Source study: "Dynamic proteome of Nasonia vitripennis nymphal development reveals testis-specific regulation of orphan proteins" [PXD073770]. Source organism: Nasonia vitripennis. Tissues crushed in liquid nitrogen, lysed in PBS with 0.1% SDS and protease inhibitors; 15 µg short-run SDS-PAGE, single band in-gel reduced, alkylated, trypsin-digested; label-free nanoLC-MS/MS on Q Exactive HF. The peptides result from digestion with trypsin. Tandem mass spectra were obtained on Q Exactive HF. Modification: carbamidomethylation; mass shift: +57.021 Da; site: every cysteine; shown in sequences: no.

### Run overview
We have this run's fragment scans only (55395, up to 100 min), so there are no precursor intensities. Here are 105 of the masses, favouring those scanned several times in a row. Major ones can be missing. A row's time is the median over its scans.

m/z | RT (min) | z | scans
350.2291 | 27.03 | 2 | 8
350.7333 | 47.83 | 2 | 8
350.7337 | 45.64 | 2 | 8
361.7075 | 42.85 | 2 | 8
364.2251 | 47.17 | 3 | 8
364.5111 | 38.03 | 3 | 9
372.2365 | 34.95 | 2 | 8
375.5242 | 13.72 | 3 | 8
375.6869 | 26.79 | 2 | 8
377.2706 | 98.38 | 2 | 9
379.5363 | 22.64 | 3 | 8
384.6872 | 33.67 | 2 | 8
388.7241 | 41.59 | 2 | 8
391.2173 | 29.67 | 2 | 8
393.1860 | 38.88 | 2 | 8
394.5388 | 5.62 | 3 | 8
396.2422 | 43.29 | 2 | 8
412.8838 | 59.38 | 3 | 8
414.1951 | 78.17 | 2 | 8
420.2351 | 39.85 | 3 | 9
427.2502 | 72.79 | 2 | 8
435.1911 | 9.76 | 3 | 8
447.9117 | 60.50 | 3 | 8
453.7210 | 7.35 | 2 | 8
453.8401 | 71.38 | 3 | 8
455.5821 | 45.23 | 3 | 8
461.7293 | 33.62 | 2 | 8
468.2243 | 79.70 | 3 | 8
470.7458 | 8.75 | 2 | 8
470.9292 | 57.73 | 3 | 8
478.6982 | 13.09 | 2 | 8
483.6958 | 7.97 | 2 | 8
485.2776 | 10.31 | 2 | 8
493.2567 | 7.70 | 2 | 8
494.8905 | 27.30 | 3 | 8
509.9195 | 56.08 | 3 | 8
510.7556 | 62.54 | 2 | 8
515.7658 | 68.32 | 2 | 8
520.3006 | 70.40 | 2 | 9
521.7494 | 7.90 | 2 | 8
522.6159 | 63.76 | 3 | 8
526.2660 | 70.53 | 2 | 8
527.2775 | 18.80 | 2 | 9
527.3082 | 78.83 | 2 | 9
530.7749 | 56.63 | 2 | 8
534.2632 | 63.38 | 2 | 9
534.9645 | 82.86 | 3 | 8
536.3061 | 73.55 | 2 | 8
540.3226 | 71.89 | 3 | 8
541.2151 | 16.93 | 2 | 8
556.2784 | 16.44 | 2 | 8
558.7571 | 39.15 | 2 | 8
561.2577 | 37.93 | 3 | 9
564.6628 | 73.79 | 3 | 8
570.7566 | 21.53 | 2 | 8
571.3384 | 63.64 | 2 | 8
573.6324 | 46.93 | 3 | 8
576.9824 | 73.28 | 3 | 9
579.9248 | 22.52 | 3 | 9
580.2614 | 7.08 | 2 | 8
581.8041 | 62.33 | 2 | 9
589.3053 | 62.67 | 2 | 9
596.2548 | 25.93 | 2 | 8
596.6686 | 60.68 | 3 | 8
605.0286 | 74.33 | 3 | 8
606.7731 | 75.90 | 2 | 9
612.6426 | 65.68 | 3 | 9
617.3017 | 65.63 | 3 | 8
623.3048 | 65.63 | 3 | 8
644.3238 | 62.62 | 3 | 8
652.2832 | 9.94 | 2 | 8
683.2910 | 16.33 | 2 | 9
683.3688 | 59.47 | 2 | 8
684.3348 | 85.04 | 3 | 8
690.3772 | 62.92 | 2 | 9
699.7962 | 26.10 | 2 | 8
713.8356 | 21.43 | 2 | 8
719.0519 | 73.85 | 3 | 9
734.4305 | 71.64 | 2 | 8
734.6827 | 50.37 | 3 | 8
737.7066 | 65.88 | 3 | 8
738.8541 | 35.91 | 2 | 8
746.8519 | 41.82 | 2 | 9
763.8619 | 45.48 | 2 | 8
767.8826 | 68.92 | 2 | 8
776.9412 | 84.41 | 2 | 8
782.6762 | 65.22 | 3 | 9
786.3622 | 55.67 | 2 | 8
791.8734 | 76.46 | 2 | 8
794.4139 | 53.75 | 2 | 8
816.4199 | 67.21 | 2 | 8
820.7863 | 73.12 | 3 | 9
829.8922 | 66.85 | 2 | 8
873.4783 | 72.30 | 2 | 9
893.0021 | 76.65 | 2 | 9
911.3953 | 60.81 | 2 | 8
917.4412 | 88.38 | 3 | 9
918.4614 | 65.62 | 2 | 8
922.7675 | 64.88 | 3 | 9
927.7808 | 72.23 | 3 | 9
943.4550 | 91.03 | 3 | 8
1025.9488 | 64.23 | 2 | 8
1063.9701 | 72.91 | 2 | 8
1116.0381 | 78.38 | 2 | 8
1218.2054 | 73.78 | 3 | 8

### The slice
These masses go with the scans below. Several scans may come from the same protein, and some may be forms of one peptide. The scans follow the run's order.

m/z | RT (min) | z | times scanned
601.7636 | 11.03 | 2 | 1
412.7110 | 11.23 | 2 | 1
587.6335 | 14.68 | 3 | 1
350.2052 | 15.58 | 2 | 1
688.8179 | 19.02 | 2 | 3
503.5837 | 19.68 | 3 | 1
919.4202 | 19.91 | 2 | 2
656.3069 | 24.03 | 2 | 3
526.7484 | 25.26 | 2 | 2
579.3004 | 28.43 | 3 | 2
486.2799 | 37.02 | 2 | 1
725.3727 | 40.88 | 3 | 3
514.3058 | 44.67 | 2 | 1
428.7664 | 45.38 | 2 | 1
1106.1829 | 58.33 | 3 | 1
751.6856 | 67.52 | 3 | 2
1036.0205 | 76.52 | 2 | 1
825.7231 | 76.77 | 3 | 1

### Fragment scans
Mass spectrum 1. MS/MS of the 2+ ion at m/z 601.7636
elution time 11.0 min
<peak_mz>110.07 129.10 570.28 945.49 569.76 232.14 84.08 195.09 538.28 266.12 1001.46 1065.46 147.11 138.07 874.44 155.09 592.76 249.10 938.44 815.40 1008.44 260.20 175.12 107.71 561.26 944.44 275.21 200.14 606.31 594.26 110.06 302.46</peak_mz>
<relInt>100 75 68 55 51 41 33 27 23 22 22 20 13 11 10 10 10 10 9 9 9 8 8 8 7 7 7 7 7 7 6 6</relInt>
Sequence: HGESAM(ox)NLDGR (0.90)
Protein: 6-phosphofructo-2-kinase domain-containing protein (A0A7M7IX84)
Fragment ions:
mz,ion
110.07,imm H
569.76,precursor-CH4SO++
232.14,y2
195.09,b2
1065.46,y10
592.76,precursor-H2O++
815.40,y8-CH4SO
1008.44,y9
175.12,y1
944.44,y9-CH4SO

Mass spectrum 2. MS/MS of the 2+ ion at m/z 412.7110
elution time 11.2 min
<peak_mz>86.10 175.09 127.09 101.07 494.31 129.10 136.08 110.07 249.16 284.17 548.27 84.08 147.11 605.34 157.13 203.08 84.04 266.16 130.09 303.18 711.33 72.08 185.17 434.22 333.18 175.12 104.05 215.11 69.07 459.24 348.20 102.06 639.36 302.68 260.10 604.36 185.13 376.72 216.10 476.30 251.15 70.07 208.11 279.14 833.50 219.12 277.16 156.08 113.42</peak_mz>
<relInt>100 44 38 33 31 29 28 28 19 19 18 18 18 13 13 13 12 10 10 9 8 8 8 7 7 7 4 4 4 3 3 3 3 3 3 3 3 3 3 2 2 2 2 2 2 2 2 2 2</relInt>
Sequence: IYNTGEK (0.99)
Protein: 6-phosphofructo-2-kinase domain-containing protein (A0A7M7IX84)
Fragment ions:
mz,ion
86.10,imm L/I
129.10,y1-H2O
136.08,imm Y
249.16,a2
548.27,y5
84.08,imm K-NH3
147.11,y1
84.04,imm E-H2O
130.09,y1-NH3
711.33,y6
434.22,y4
333.18,y3
102.06,imm E
277.16,b2

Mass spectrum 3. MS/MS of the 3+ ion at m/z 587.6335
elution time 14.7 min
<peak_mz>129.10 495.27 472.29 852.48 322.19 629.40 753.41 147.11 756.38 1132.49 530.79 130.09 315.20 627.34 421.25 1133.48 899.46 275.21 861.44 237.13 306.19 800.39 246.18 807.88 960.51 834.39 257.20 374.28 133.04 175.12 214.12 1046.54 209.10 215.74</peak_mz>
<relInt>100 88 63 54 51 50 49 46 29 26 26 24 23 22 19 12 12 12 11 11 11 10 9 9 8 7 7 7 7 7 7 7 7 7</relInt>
Sequence: unidentified
A peptide near this m/z would explain some peaks: LAHVYSEVKK (2+), giving y1 147.11, y2 275.21, b3 322.19, y3 374.28, b4 421.25, y6 753.41, b7 800.39, y7 852.48, b8 899.46

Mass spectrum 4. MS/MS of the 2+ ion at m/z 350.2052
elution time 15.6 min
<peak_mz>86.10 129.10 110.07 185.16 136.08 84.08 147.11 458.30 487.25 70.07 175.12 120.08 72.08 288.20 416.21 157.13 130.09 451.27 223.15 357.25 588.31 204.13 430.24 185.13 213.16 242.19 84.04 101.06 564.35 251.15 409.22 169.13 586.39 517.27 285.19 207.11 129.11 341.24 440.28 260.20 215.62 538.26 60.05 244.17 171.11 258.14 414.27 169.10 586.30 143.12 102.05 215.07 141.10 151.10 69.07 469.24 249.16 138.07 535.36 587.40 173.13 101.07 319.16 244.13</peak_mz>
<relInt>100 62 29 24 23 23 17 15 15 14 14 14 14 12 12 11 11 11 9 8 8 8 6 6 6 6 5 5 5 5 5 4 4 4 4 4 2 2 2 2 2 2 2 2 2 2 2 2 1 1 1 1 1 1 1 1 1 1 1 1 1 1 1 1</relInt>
Sequence: IVAPDGK (0.99)
Protein: GOLD domain-containing protein (100119838, A0A7M7G962)
Fragment ions:
mz,ion
86.10,imm L/I
129.10,y1-H2O
185.16,a2
84.08,imm K-NH3
147.11,y1
487.25,y5
70.07,imm P
72.08,imm V
416.21,y4
130.09,y1-NH3
204.13,y2
213.16,b2
469.24,y5-H2O
244.13,y5++

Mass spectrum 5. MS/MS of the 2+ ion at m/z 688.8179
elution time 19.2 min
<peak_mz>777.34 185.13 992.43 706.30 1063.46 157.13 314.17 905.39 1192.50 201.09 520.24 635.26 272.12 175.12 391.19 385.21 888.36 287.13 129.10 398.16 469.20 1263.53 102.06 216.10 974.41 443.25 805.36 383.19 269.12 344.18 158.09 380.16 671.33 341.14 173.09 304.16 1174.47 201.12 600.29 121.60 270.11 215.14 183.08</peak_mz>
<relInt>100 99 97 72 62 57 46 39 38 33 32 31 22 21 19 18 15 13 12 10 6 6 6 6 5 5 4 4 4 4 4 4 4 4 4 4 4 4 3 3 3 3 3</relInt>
Sequence: LAEASQAADESER (0.99)
Protein: Tropomyosin (A0A7M7QTT8)
Fragment ions:
mz,ion
777.34,y7
185.13,b2
992.43,y9
706.30,y6
1063.46,y10
157.13,a2
314.17,b3
905.39,y8
1192.50,y11
201.09,internal AE
520.24,y4
635.26,y5
272.12,internal AEA
175.12,y1
391.19,y3
385.21,b4
888.36,y8-NH3
287.13,y2-NH3
1263.53,y12
102.06,imm E
216.10,internal SQ
974.41,y9-H2O
158.09,y1-NH3
173.09,internal AE-CO
304.16,y2
183.08,internal AE-H2O

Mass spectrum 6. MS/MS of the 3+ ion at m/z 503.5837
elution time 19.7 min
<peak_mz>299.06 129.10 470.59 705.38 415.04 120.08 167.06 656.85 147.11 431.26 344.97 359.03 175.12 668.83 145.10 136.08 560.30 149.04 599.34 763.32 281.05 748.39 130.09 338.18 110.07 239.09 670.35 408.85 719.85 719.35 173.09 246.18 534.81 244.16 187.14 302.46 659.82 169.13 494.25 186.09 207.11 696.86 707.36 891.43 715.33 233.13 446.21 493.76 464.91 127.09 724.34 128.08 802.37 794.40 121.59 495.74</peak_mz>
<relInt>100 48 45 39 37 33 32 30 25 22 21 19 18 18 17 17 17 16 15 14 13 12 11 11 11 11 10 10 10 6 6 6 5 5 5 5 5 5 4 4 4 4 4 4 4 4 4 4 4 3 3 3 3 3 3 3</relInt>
Sequence: ATQREESFEGQVK (0.99)
Protein: Tropomyosin (A0A7M7QTT8)
Fragment ions:
mz,ion
129.10,y1-H2O
120.08,imm F
147.11,y1
431.26,y4
668.83,y11++
145.10,a2
560.30,y5
130.09,y1-NH3
719.85,y12++ isotope
719.35,y12++
173.09,b2
246.18,y2
659.82,y11-H2O++
715.33,b6
802.37,b7
794.40,y7

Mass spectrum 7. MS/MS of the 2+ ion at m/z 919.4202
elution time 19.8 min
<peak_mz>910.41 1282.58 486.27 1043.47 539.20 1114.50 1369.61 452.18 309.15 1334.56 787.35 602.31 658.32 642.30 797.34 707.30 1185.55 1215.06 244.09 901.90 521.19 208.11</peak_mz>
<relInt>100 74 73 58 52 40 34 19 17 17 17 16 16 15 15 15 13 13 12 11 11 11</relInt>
Sequence: QPGADSPAAGAQEGDGPNAK (0.90)
Protein: GOLD domain-containing protein (100119838, A0A7M7G962)
Fragment ions:
mz,ion
910.41,precursor-H2O++
1282.58,y14
486.27,y5
1043.47,y11
539.20,b6-NH3
1114.50,y12
1369.61,y15
452.18,b5-NH3
1334.56,b15-H2O
787.35,y8
658.32,y7
707.30,b8-NH3
1185.55,y13
208.11,b2-H2O

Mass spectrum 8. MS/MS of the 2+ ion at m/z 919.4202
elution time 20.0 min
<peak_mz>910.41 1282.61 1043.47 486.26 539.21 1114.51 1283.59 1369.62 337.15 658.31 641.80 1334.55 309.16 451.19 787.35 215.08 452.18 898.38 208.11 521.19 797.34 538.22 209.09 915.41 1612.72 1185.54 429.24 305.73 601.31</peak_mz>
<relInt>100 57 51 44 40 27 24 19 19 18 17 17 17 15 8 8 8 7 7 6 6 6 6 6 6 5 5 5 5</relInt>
The same precursor as scan 7 and at about the same time. Recurring here: scan 7's y5, y7, y8, y11, y12, y13 and y15.
Sequence: QPGADSPAAGAQEGDGPNAK (0.99)
Protein: GOLD domain-containing protein (100119838, A0A7M7G962)
Fragment ions:
mz,ion
910.41,precursor-H2O++
1043.47,y11
486.26,y5
539.21,b6-NH3
1114.51,y12
1369.62,y15
337.15,b4-NH3
658.31,y7
641.80,y14++
1334.55,b15-H2O
451.19,b5-H2O
787.35,y8
452.18,b5-NH3
208.11,b2-H2O
538.22,b6-H2O
209.09,b2-NH3
915.41,y9
1612.72,y18
1185.54,y13
429.24,y4

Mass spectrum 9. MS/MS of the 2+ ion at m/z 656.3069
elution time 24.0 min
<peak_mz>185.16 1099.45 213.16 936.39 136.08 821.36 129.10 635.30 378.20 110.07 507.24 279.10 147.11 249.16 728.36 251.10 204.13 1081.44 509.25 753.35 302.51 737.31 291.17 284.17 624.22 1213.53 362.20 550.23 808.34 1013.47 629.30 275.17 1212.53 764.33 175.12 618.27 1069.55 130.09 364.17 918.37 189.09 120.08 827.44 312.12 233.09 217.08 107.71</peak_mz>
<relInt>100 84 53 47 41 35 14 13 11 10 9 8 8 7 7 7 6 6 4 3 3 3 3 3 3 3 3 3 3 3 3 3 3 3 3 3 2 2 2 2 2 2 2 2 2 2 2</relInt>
Sequence: VLYDGEQESSGK (0.99)
Protein: GOLD domain-containing protein (100119838, A0A7M7G962)
Fragment ions:
mz,ion
185.16,a2
1099.45,y10
213.16,b2
936.39,y9
136.08,imm Y
821.36,y8
129.10,y1-H2O
635.30,y6
378.20,y4
507.24,y5
279.10,internal YD
147.11,y1
251.10,internal YD-CO
204.13,y2
1081.44,y10-H2O
291.17,y3
1213.53,y11 isotope
550.23,y10++
1212.53,y11
764.33,y7
618.27,y6-NH3
130.09,y1-NH3
918.37,y9-H2O
189.09,internal ES-CO
217.08,internal ES

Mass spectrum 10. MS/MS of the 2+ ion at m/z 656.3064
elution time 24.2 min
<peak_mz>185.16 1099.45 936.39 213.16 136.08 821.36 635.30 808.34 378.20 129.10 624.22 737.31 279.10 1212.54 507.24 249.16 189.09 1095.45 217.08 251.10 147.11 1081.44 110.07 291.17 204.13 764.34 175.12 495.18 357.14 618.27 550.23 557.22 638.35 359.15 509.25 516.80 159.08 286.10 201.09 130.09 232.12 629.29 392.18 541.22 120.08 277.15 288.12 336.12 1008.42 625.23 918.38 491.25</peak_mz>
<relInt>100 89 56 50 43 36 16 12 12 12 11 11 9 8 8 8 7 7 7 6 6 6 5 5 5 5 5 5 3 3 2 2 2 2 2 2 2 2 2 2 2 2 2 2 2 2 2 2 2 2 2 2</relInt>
Same precursor as scan 9 and at about the same time. Recurring here: that scan's y5, y6, y7, y8, y9, y10, y10++ and y11.
Sequence: VLYDGEQESSGK (0.99)
Protein: GOLD domain-containing protein (100119838, A0A7M7G962)
Fragment ions:
mz,ion
185.16,a2
1099.45,y10
936.39,y9
213.16,b2
136.08,imm Y
821.36,y8
635.30,y6
378.20,y4
129.10,y1-H2O
279.10,internal YD
1212.54,y11
507.24,y5
249.16,internal LY-CO
189.09,internal ES-CO
217.08,internal ES
251.10,internal YD-CO
147.11,y1
1081.44,y10-H2O
291.17,y3
204.13,y2
764.34,y7
618.27,y6-NH3
550.23,y10++
130.09,y1-NH3
392.18,internal LYD
541.22,y10-H2O++
277.15,internal LY
336.12,internal YDG
918.38,y9-H2O
491.25,b4

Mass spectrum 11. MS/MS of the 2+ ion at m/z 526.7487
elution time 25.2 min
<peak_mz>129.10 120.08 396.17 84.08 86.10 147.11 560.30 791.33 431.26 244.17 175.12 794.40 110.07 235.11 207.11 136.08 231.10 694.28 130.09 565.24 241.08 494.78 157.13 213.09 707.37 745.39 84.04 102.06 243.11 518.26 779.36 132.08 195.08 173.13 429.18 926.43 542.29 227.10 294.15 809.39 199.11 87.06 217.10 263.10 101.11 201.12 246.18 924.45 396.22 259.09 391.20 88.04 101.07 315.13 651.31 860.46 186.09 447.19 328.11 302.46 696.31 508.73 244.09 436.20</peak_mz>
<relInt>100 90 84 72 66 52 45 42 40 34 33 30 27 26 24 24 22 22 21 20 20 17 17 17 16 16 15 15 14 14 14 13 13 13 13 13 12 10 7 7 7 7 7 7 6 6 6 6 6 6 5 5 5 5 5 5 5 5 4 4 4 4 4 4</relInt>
Relative to scan 6, the neutral mass is about 456.25 Da lighter. Recurring here: that scan's y1, y2, y4, y5 and y7. Moved by the same mass: that scan's b6 to 259.09 (b2 here).
Sequence: EESFEGQVK (0.99)
Protein: Tropomyosin (A0A7M7QTT8)
Fragment ions:
mz,ion
129.10,y1-H2O
120.08,imm F
84.08,imm K-NH3
147.11,y1
560.30,y5
431.26,y4
794.40,y7
231.10,a2
130.09,y1-NH3
241.08,b2-H2O
707.37,y6
84.04,imm E-H2O
102.06,a1
542.29,y5-H2O
101.11,imm K
246.18,y2
259.09,b2
101.07,imm Q
315.13,internal EGQ
328.11,b3-H2O

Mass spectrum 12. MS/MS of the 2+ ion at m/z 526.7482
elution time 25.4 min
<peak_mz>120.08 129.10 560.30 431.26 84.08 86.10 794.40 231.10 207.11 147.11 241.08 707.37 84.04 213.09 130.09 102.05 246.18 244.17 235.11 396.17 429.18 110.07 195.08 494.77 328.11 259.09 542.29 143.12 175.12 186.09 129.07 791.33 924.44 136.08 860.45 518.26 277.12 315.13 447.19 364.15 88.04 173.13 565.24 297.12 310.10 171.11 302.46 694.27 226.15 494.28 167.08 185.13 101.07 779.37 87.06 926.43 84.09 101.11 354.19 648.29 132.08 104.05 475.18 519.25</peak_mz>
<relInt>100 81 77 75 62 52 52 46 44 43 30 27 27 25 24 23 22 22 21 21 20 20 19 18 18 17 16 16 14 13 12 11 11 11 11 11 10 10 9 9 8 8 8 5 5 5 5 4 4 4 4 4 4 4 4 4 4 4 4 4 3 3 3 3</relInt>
Same precursor as scan 11 and at about the same time. The peaks in common include that scan's b2, y1, y2, y4, y5, y6 and y7.
Sequence: EESFEGQVK (0.99)
Protein: Tropomyosin (A0A7M7QTT8)
Fragment ions:
mz,ion
120.08,imm F
129.10,y1-H2O
560.30,y5
431.26,y4
84.08,imm K-NH3
794.40,y7
231.10,a2
207.11,internal SF-CO
147.11,y1
241.08,b2-H2O
707.37,y6
84.04,imm E-H2O
130.09,y1-NH3
102.05,a1
246.18,y2
235.11,internal SF
328.11,b3-H2O
259.09,b2
542.29,y5-H2O
186.09,internal GQ
277.12,internal FE
315.13,internal EGQ
364.15,internal ESF
297.12,internal EGQ-H2O
101.07,imm Q
101.11,imm K
354.19,y6++
475.18,b4-H2O

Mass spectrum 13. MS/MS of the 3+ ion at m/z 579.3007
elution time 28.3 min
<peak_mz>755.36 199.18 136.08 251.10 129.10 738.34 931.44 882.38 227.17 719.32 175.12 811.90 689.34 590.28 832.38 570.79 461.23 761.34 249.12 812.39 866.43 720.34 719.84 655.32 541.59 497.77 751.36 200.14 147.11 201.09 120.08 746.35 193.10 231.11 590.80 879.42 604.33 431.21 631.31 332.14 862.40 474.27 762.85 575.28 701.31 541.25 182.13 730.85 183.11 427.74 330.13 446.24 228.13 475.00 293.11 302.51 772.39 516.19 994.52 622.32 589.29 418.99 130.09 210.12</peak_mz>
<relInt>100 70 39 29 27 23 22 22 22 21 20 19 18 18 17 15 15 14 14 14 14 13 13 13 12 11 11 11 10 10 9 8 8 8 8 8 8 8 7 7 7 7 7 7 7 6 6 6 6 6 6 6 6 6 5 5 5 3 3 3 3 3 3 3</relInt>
Sequence: LIAEEADKKYEEAAR (0.99)
Protein: a variant or close relative of Tropomyosin (A0A7M7QTT8)
Fragment ions:
mz,ion
755.36,y13++
199.18,a2
136.08,imm Y
738.34,y6
227.17,b2
175.12,y1
811.90,y14++
866.43,y7
720.34,y6-H2O
719.84,y12++
655.32,y11++
497.77,y8++
201.09,internal AE
746.35,y13-H2O++
590.80,y10++
575.28,y5
330.13,internal AEE
446.24,y4
293.11,internal YE
772.39,b14-H2O++
994.52,y8
Likely interfering peptide: EFYEEGAGEK (2+), giving y1 147.11, y5 461.23, y6 590.28, y7 719.32, y8 882.38

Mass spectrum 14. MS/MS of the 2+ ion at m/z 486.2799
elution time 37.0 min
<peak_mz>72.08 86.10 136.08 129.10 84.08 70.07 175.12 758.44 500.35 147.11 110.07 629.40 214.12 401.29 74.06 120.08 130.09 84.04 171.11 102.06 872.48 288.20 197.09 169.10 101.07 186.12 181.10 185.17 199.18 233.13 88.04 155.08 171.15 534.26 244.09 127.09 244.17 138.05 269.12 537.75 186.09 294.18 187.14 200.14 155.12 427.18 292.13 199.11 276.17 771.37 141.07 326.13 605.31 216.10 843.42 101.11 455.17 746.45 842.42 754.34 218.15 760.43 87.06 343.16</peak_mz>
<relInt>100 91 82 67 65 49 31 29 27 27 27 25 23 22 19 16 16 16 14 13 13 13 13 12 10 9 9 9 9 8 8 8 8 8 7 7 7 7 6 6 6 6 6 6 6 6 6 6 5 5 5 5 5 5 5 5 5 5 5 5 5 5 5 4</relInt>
Sequence: VNEEVIIR (0.99)
Protein: NADH-cytochrome b5 reductase (100116753, A0A7M7GBZ2)
Fragment ions:
mz,ion
72.08,imm V
86.10,imm L/I
175.12,y1
758.44,y6
500.35,y4
629.40,y5
214.12,b2
401.29,y3
84.04,imm E-H2O
102.06,imm E
872.48,y7
288.20,y2
197.09,b2-NH3
186.12,a2
326.13,b3-NH3
455.17,b4-NH3
87.06,imm N
343.16,b3

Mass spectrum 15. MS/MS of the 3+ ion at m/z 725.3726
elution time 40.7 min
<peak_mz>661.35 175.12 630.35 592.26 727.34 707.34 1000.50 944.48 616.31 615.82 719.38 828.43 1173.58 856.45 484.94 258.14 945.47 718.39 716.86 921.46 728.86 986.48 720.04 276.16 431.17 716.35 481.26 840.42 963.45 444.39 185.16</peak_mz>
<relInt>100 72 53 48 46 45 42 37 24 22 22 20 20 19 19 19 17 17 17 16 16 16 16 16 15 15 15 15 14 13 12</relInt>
Sequence: not identified

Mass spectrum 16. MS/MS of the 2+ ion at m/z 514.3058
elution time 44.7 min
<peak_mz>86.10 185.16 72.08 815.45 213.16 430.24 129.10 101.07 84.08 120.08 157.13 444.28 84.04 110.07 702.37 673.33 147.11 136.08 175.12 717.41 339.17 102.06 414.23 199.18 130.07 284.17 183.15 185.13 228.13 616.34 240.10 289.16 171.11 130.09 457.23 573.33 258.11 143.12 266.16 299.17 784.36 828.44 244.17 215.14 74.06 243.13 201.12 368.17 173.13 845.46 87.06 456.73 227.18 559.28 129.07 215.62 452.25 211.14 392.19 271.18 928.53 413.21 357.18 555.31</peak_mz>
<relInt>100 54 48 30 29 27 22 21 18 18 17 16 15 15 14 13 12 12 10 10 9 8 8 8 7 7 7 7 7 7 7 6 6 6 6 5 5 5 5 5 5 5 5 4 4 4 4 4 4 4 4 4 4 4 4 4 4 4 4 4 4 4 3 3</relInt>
Sequence: VLLEEPTVK (0.99)
Protein: NADH-cytochrome b5 reductase (100116753, A0A7M7GBZ2)
Fragment ions:
mz,ion
86.10,imm L/I
185.16,a2
72.08,imm V
815.45,y7
213.16,b2
129.10,y1-H2O
84.08,imm K-NH3
444.28,y4
84.04,imm E-H2O
702.37,y6
147.11,y1
102.06,imm E
199.18,internal LL-CO
130.09,y1-NH3
573.33,y5
215.14,internal LE-CO
74.06,imm T
243.13,internal LE
201.12,internal TV
173.13,internal TV-CO
227.18,internal LL
928.53,y8
555.31,y5-H2O
Likely interfering peptide: EQVLVAVQNEPSAR (3+), giving y1 175.12, b2 258.11, b3 357.18, y4 430.24, y5 559.28, y6 673.33

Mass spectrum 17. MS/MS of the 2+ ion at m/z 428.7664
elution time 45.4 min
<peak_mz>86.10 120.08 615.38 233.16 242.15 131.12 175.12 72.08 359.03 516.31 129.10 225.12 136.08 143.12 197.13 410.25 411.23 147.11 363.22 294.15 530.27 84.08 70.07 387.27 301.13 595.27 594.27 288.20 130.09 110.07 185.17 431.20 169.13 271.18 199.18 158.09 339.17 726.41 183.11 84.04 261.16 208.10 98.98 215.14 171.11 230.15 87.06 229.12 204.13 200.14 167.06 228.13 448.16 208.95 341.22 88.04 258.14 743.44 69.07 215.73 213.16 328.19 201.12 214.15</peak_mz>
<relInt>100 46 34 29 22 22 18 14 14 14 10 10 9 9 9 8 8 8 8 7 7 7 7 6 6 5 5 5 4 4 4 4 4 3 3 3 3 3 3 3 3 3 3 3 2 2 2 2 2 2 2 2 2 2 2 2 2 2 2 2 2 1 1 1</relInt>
Sequence: LQVEVLR (0.99)
Protein: a variant or close relative of Tropomyosin (A0A7M7QTT8)
Fragment ions:
mz,ion
86.10,imm L/I
615.38,y5
242.15,b2
175.12,y1
72.08,imm V
516.31,y4
225.12,b2-NH3
363.22,y6-H2O++
387.27,y3
288.20,y2
185.17,internal VL-CO
271.18,y2-NH3
158.09,y1-NH3
726.41,y6-NH3
84.04,imm E-H2O
229.12,internal VE
200.14,internal QV-CO
228.13,internal QV
341.22,b3
743.44,y6
213.16,internal VL
328.19,internal VEV
201.12,internal VE-CO
214.15,a2

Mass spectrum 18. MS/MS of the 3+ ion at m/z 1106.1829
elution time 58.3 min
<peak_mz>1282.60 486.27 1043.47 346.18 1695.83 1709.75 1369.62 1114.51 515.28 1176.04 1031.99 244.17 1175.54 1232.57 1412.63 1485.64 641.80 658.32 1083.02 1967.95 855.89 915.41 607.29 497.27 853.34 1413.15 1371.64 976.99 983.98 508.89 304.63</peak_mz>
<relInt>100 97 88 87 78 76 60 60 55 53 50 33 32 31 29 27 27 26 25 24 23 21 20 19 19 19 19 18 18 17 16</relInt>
Sequence: VVM(ox)FNMDIGETPKQPGADSPAAGAQEGDGPNAK at M+1 (0.85)
Protein: GOLD domain-containing protein (100119838, A0A7M7G962)
Fragment ions:
mz,ion
1282.60,y14
486.27,y5
1043.47,y11
346.18,b3
1709.75,y19
1369.62,y15
1114.51,y12
1031.99,y22++
1175.54,y25++
641.80,y14++
658.32,y7
915.41,y9
607.29,b5
853.34,b7

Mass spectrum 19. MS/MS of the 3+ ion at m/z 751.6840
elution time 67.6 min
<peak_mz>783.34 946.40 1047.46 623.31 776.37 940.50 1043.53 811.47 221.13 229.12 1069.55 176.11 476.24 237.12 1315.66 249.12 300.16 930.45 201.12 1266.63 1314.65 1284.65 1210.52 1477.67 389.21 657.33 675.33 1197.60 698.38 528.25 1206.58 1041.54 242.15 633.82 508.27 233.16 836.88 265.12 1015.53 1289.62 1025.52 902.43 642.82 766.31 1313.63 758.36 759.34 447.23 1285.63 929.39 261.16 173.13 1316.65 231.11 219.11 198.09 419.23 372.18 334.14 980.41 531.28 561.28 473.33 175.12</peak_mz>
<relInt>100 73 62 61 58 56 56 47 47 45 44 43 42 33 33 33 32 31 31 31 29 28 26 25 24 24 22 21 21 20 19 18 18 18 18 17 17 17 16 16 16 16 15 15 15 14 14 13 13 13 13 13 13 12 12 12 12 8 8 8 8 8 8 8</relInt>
Sequence: FTFAAHTPGIYTYCFSNQK (0.99)
Protein: GOLD domain-containing protein (100119838, A0A7M7G962)
Fragment ions:
mz,ion
783.34,y6
946.40,y7
1047.46,y8
623.31,y5
776.37,b7
1043.53,b10
221.13,a2
476.24,y4
237.12,internal YT-CO
249.12,b2
930.45,b9
1210.52,y9
1477.67,y12
389.21,y3
675.33,b6
1206.58,b11
265.12,internal YT
1289.62,b12-H2O
1025.52,b10-H2O
766.31,y6-NH3
758.36,b7-H2O
231.11,b2-H2O
219.11,internal FA

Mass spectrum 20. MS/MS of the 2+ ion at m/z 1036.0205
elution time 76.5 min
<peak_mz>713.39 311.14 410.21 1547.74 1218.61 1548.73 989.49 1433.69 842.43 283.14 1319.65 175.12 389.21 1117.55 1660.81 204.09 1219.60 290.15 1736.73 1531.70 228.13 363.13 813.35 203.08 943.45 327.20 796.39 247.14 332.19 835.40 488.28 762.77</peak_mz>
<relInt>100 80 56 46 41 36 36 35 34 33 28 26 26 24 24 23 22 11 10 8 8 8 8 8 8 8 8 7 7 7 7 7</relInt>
Sequence: YFVLNNTTQFEPQVVDR at M+1 (0.99)
Protein: Protein farnesyltransferase/geranylgeranyltransferase type-1 subunit alpha (100123894, A0A7M7HGB0)
Fragment ions:
mz,ion
713.39,y6
311.14,b2
410.21,b3
1547.74,y13
1218.61,y10
989.49,y8
1433.69,y12
842.43,y7
283.14,a2
1319.65,y11
175.12,y1
389.21,y3
1117.55,y9
1660.81,y14
290.15,y2
228.13,internal LN
327.20,internal VLN
247.14,internal FV
835.40,b7-NH3
488.28,y4

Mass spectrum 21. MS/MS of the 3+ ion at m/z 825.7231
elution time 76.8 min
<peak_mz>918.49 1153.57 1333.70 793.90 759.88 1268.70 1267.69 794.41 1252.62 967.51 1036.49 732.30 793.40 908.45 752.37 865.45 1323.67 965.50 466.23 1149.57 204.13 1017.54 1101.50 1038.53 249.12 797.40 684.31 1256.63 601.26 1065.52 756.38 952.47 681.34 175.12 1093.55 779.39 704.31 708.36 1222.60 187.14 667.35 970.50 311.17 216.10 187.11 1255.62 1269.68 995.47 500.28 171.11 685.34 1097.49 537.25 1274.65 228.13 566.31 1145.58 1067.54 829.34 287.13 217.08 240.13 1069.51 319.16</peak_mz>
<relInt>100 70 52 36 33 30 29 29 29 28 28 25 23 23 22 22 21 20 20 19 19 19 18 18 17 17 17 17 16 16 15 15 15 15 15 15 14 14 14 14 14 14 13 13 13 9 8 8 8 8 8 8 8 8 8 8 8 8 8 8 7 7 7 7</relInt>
Sequence: VSSPDYTNM(ox)NKEEVLADFMLR (0.99)
Protein: 6-phosphofructo-2-kinase domain-containing protein (A0A7M7IX84)
Fragment ions:
mz,ion
1333.70,y11-NH3
732.30,b7-H2O
752.37,y6
865.45,y7
1101.50,y18++
797.40,y13-H2O++
681.34,y5
175.12,y1
1093.55,y9
1222.60,y10
667.35,y11-NH3++
187.11,b2
995.47,y16++
566.31,y4
1069.51,y18-CH4SO++
Likely interfering peptide: M(ox)PMEQVPILEFDGK (2+), giving y2 204.13, y3 319.16, y4 466.23, y6 708.36, y8 918.49, y11 1274.65

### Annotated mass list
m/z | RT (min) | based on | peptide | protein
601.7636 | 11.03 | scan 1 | HGESAM(ox)NLDGR | 6-phosphofructo-2-kinase domain-containing protein (A0A7M7IX84)
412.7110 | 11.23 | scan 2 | IYNTGEK | 6-phosphofructo-2-kinase domain-containing protein (A0A7M7IX84)
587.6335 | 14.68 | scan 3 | unknown | -
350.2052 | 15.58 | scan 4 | IVAPDGK | GOLD domain-containing protein (A0A7M7G962)
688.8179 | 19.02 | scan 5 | LAEASQAADESER | Tropomyosin (A0A7M7QTT8)
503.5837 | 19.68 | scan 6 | ATQREESFEGQVK | Tropomyosin (A0A7M7QTT8)
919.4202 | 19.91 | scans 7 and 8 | QPGADSPAAGAQEGDGPNAK | GOLD domain-containing protein (A0A7M7G962)
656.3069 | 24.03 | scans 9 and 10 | VLYDGEQESSGK | GOLD domain-containing protein (A0A7M7G962)
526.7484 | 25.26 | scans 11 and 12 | EESFEGQVK | Tropomyosin (A0A7M7QTT8)
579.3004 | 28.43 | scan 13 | LIAEEADKKYEEAAR | a variant or close relative of Tropomyosin (A0A7M7QTT8)
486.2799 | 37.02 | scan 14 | VNEEVIIR | NADH-cytochrome b5 reductase (A0A7M7GBZ2)
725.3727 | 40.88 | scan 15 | unknown | -
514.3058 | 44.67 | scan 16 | VLLEEPTVK | NADH-cytochrome b5 reductase (A0A7M7GBZ2)
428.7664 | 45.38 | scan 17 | LQVEVLR | a variant or close relative of Tropomyosin (A0A7M7QTT8)
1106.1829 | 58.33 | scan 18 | VVM(ox)FNMDIGETPKQPGADSPAAGAQEGDGPNAK at M+1 | GOLD domain-containing protein (A0A7M7G962)
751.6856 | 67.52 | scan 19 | FTFAAHTPGIYTYCFSNQK | GOLD domain-containing protein (A0A7M7G962)
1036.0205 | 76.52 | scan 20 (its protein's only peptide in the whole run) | YFVLNNTTQFEPQVVDR at M+1 | Protein farnesyltransferase/geranylgeranyltransferase type-1 subunit alpha (A0A7M7HGB0) (rests on one peptide)
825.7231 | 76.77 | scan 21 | VSSPDYTNM(ox)NKEEVLADFMLR | 6-phosphofructo-2-kinase domain-containing protein (A0A7M7IX84)

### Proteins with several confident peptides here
- Scans 1, 2 and 21: 3 peptides of 6-phosphofructo-2-kinase domain-containing protein (A0A7M7IX84). These scans cover residues 175-195, 219-225 and 258-268 of its 487 residues.
- Scans 4, 7, 8, 9, 10, 18 and 19: 5 peptides of GOLD domain-containing protein (100119838, A0A7M7G962). These scans cover residues 60-97 and 104-136 of its 208 residues.
- Scans 5, 6, 11, 12, 13 and 17: 5 peptides of Tropomyosin (A0A7M7QTT8) or of its close relatives.
- Scans 14 and 16: 2 peptides of NADH-cytochrome b5 reductase (100116753, A0A7M7GBZ2). These scans cover residues 48-56 and 99-106 of its 315 residues.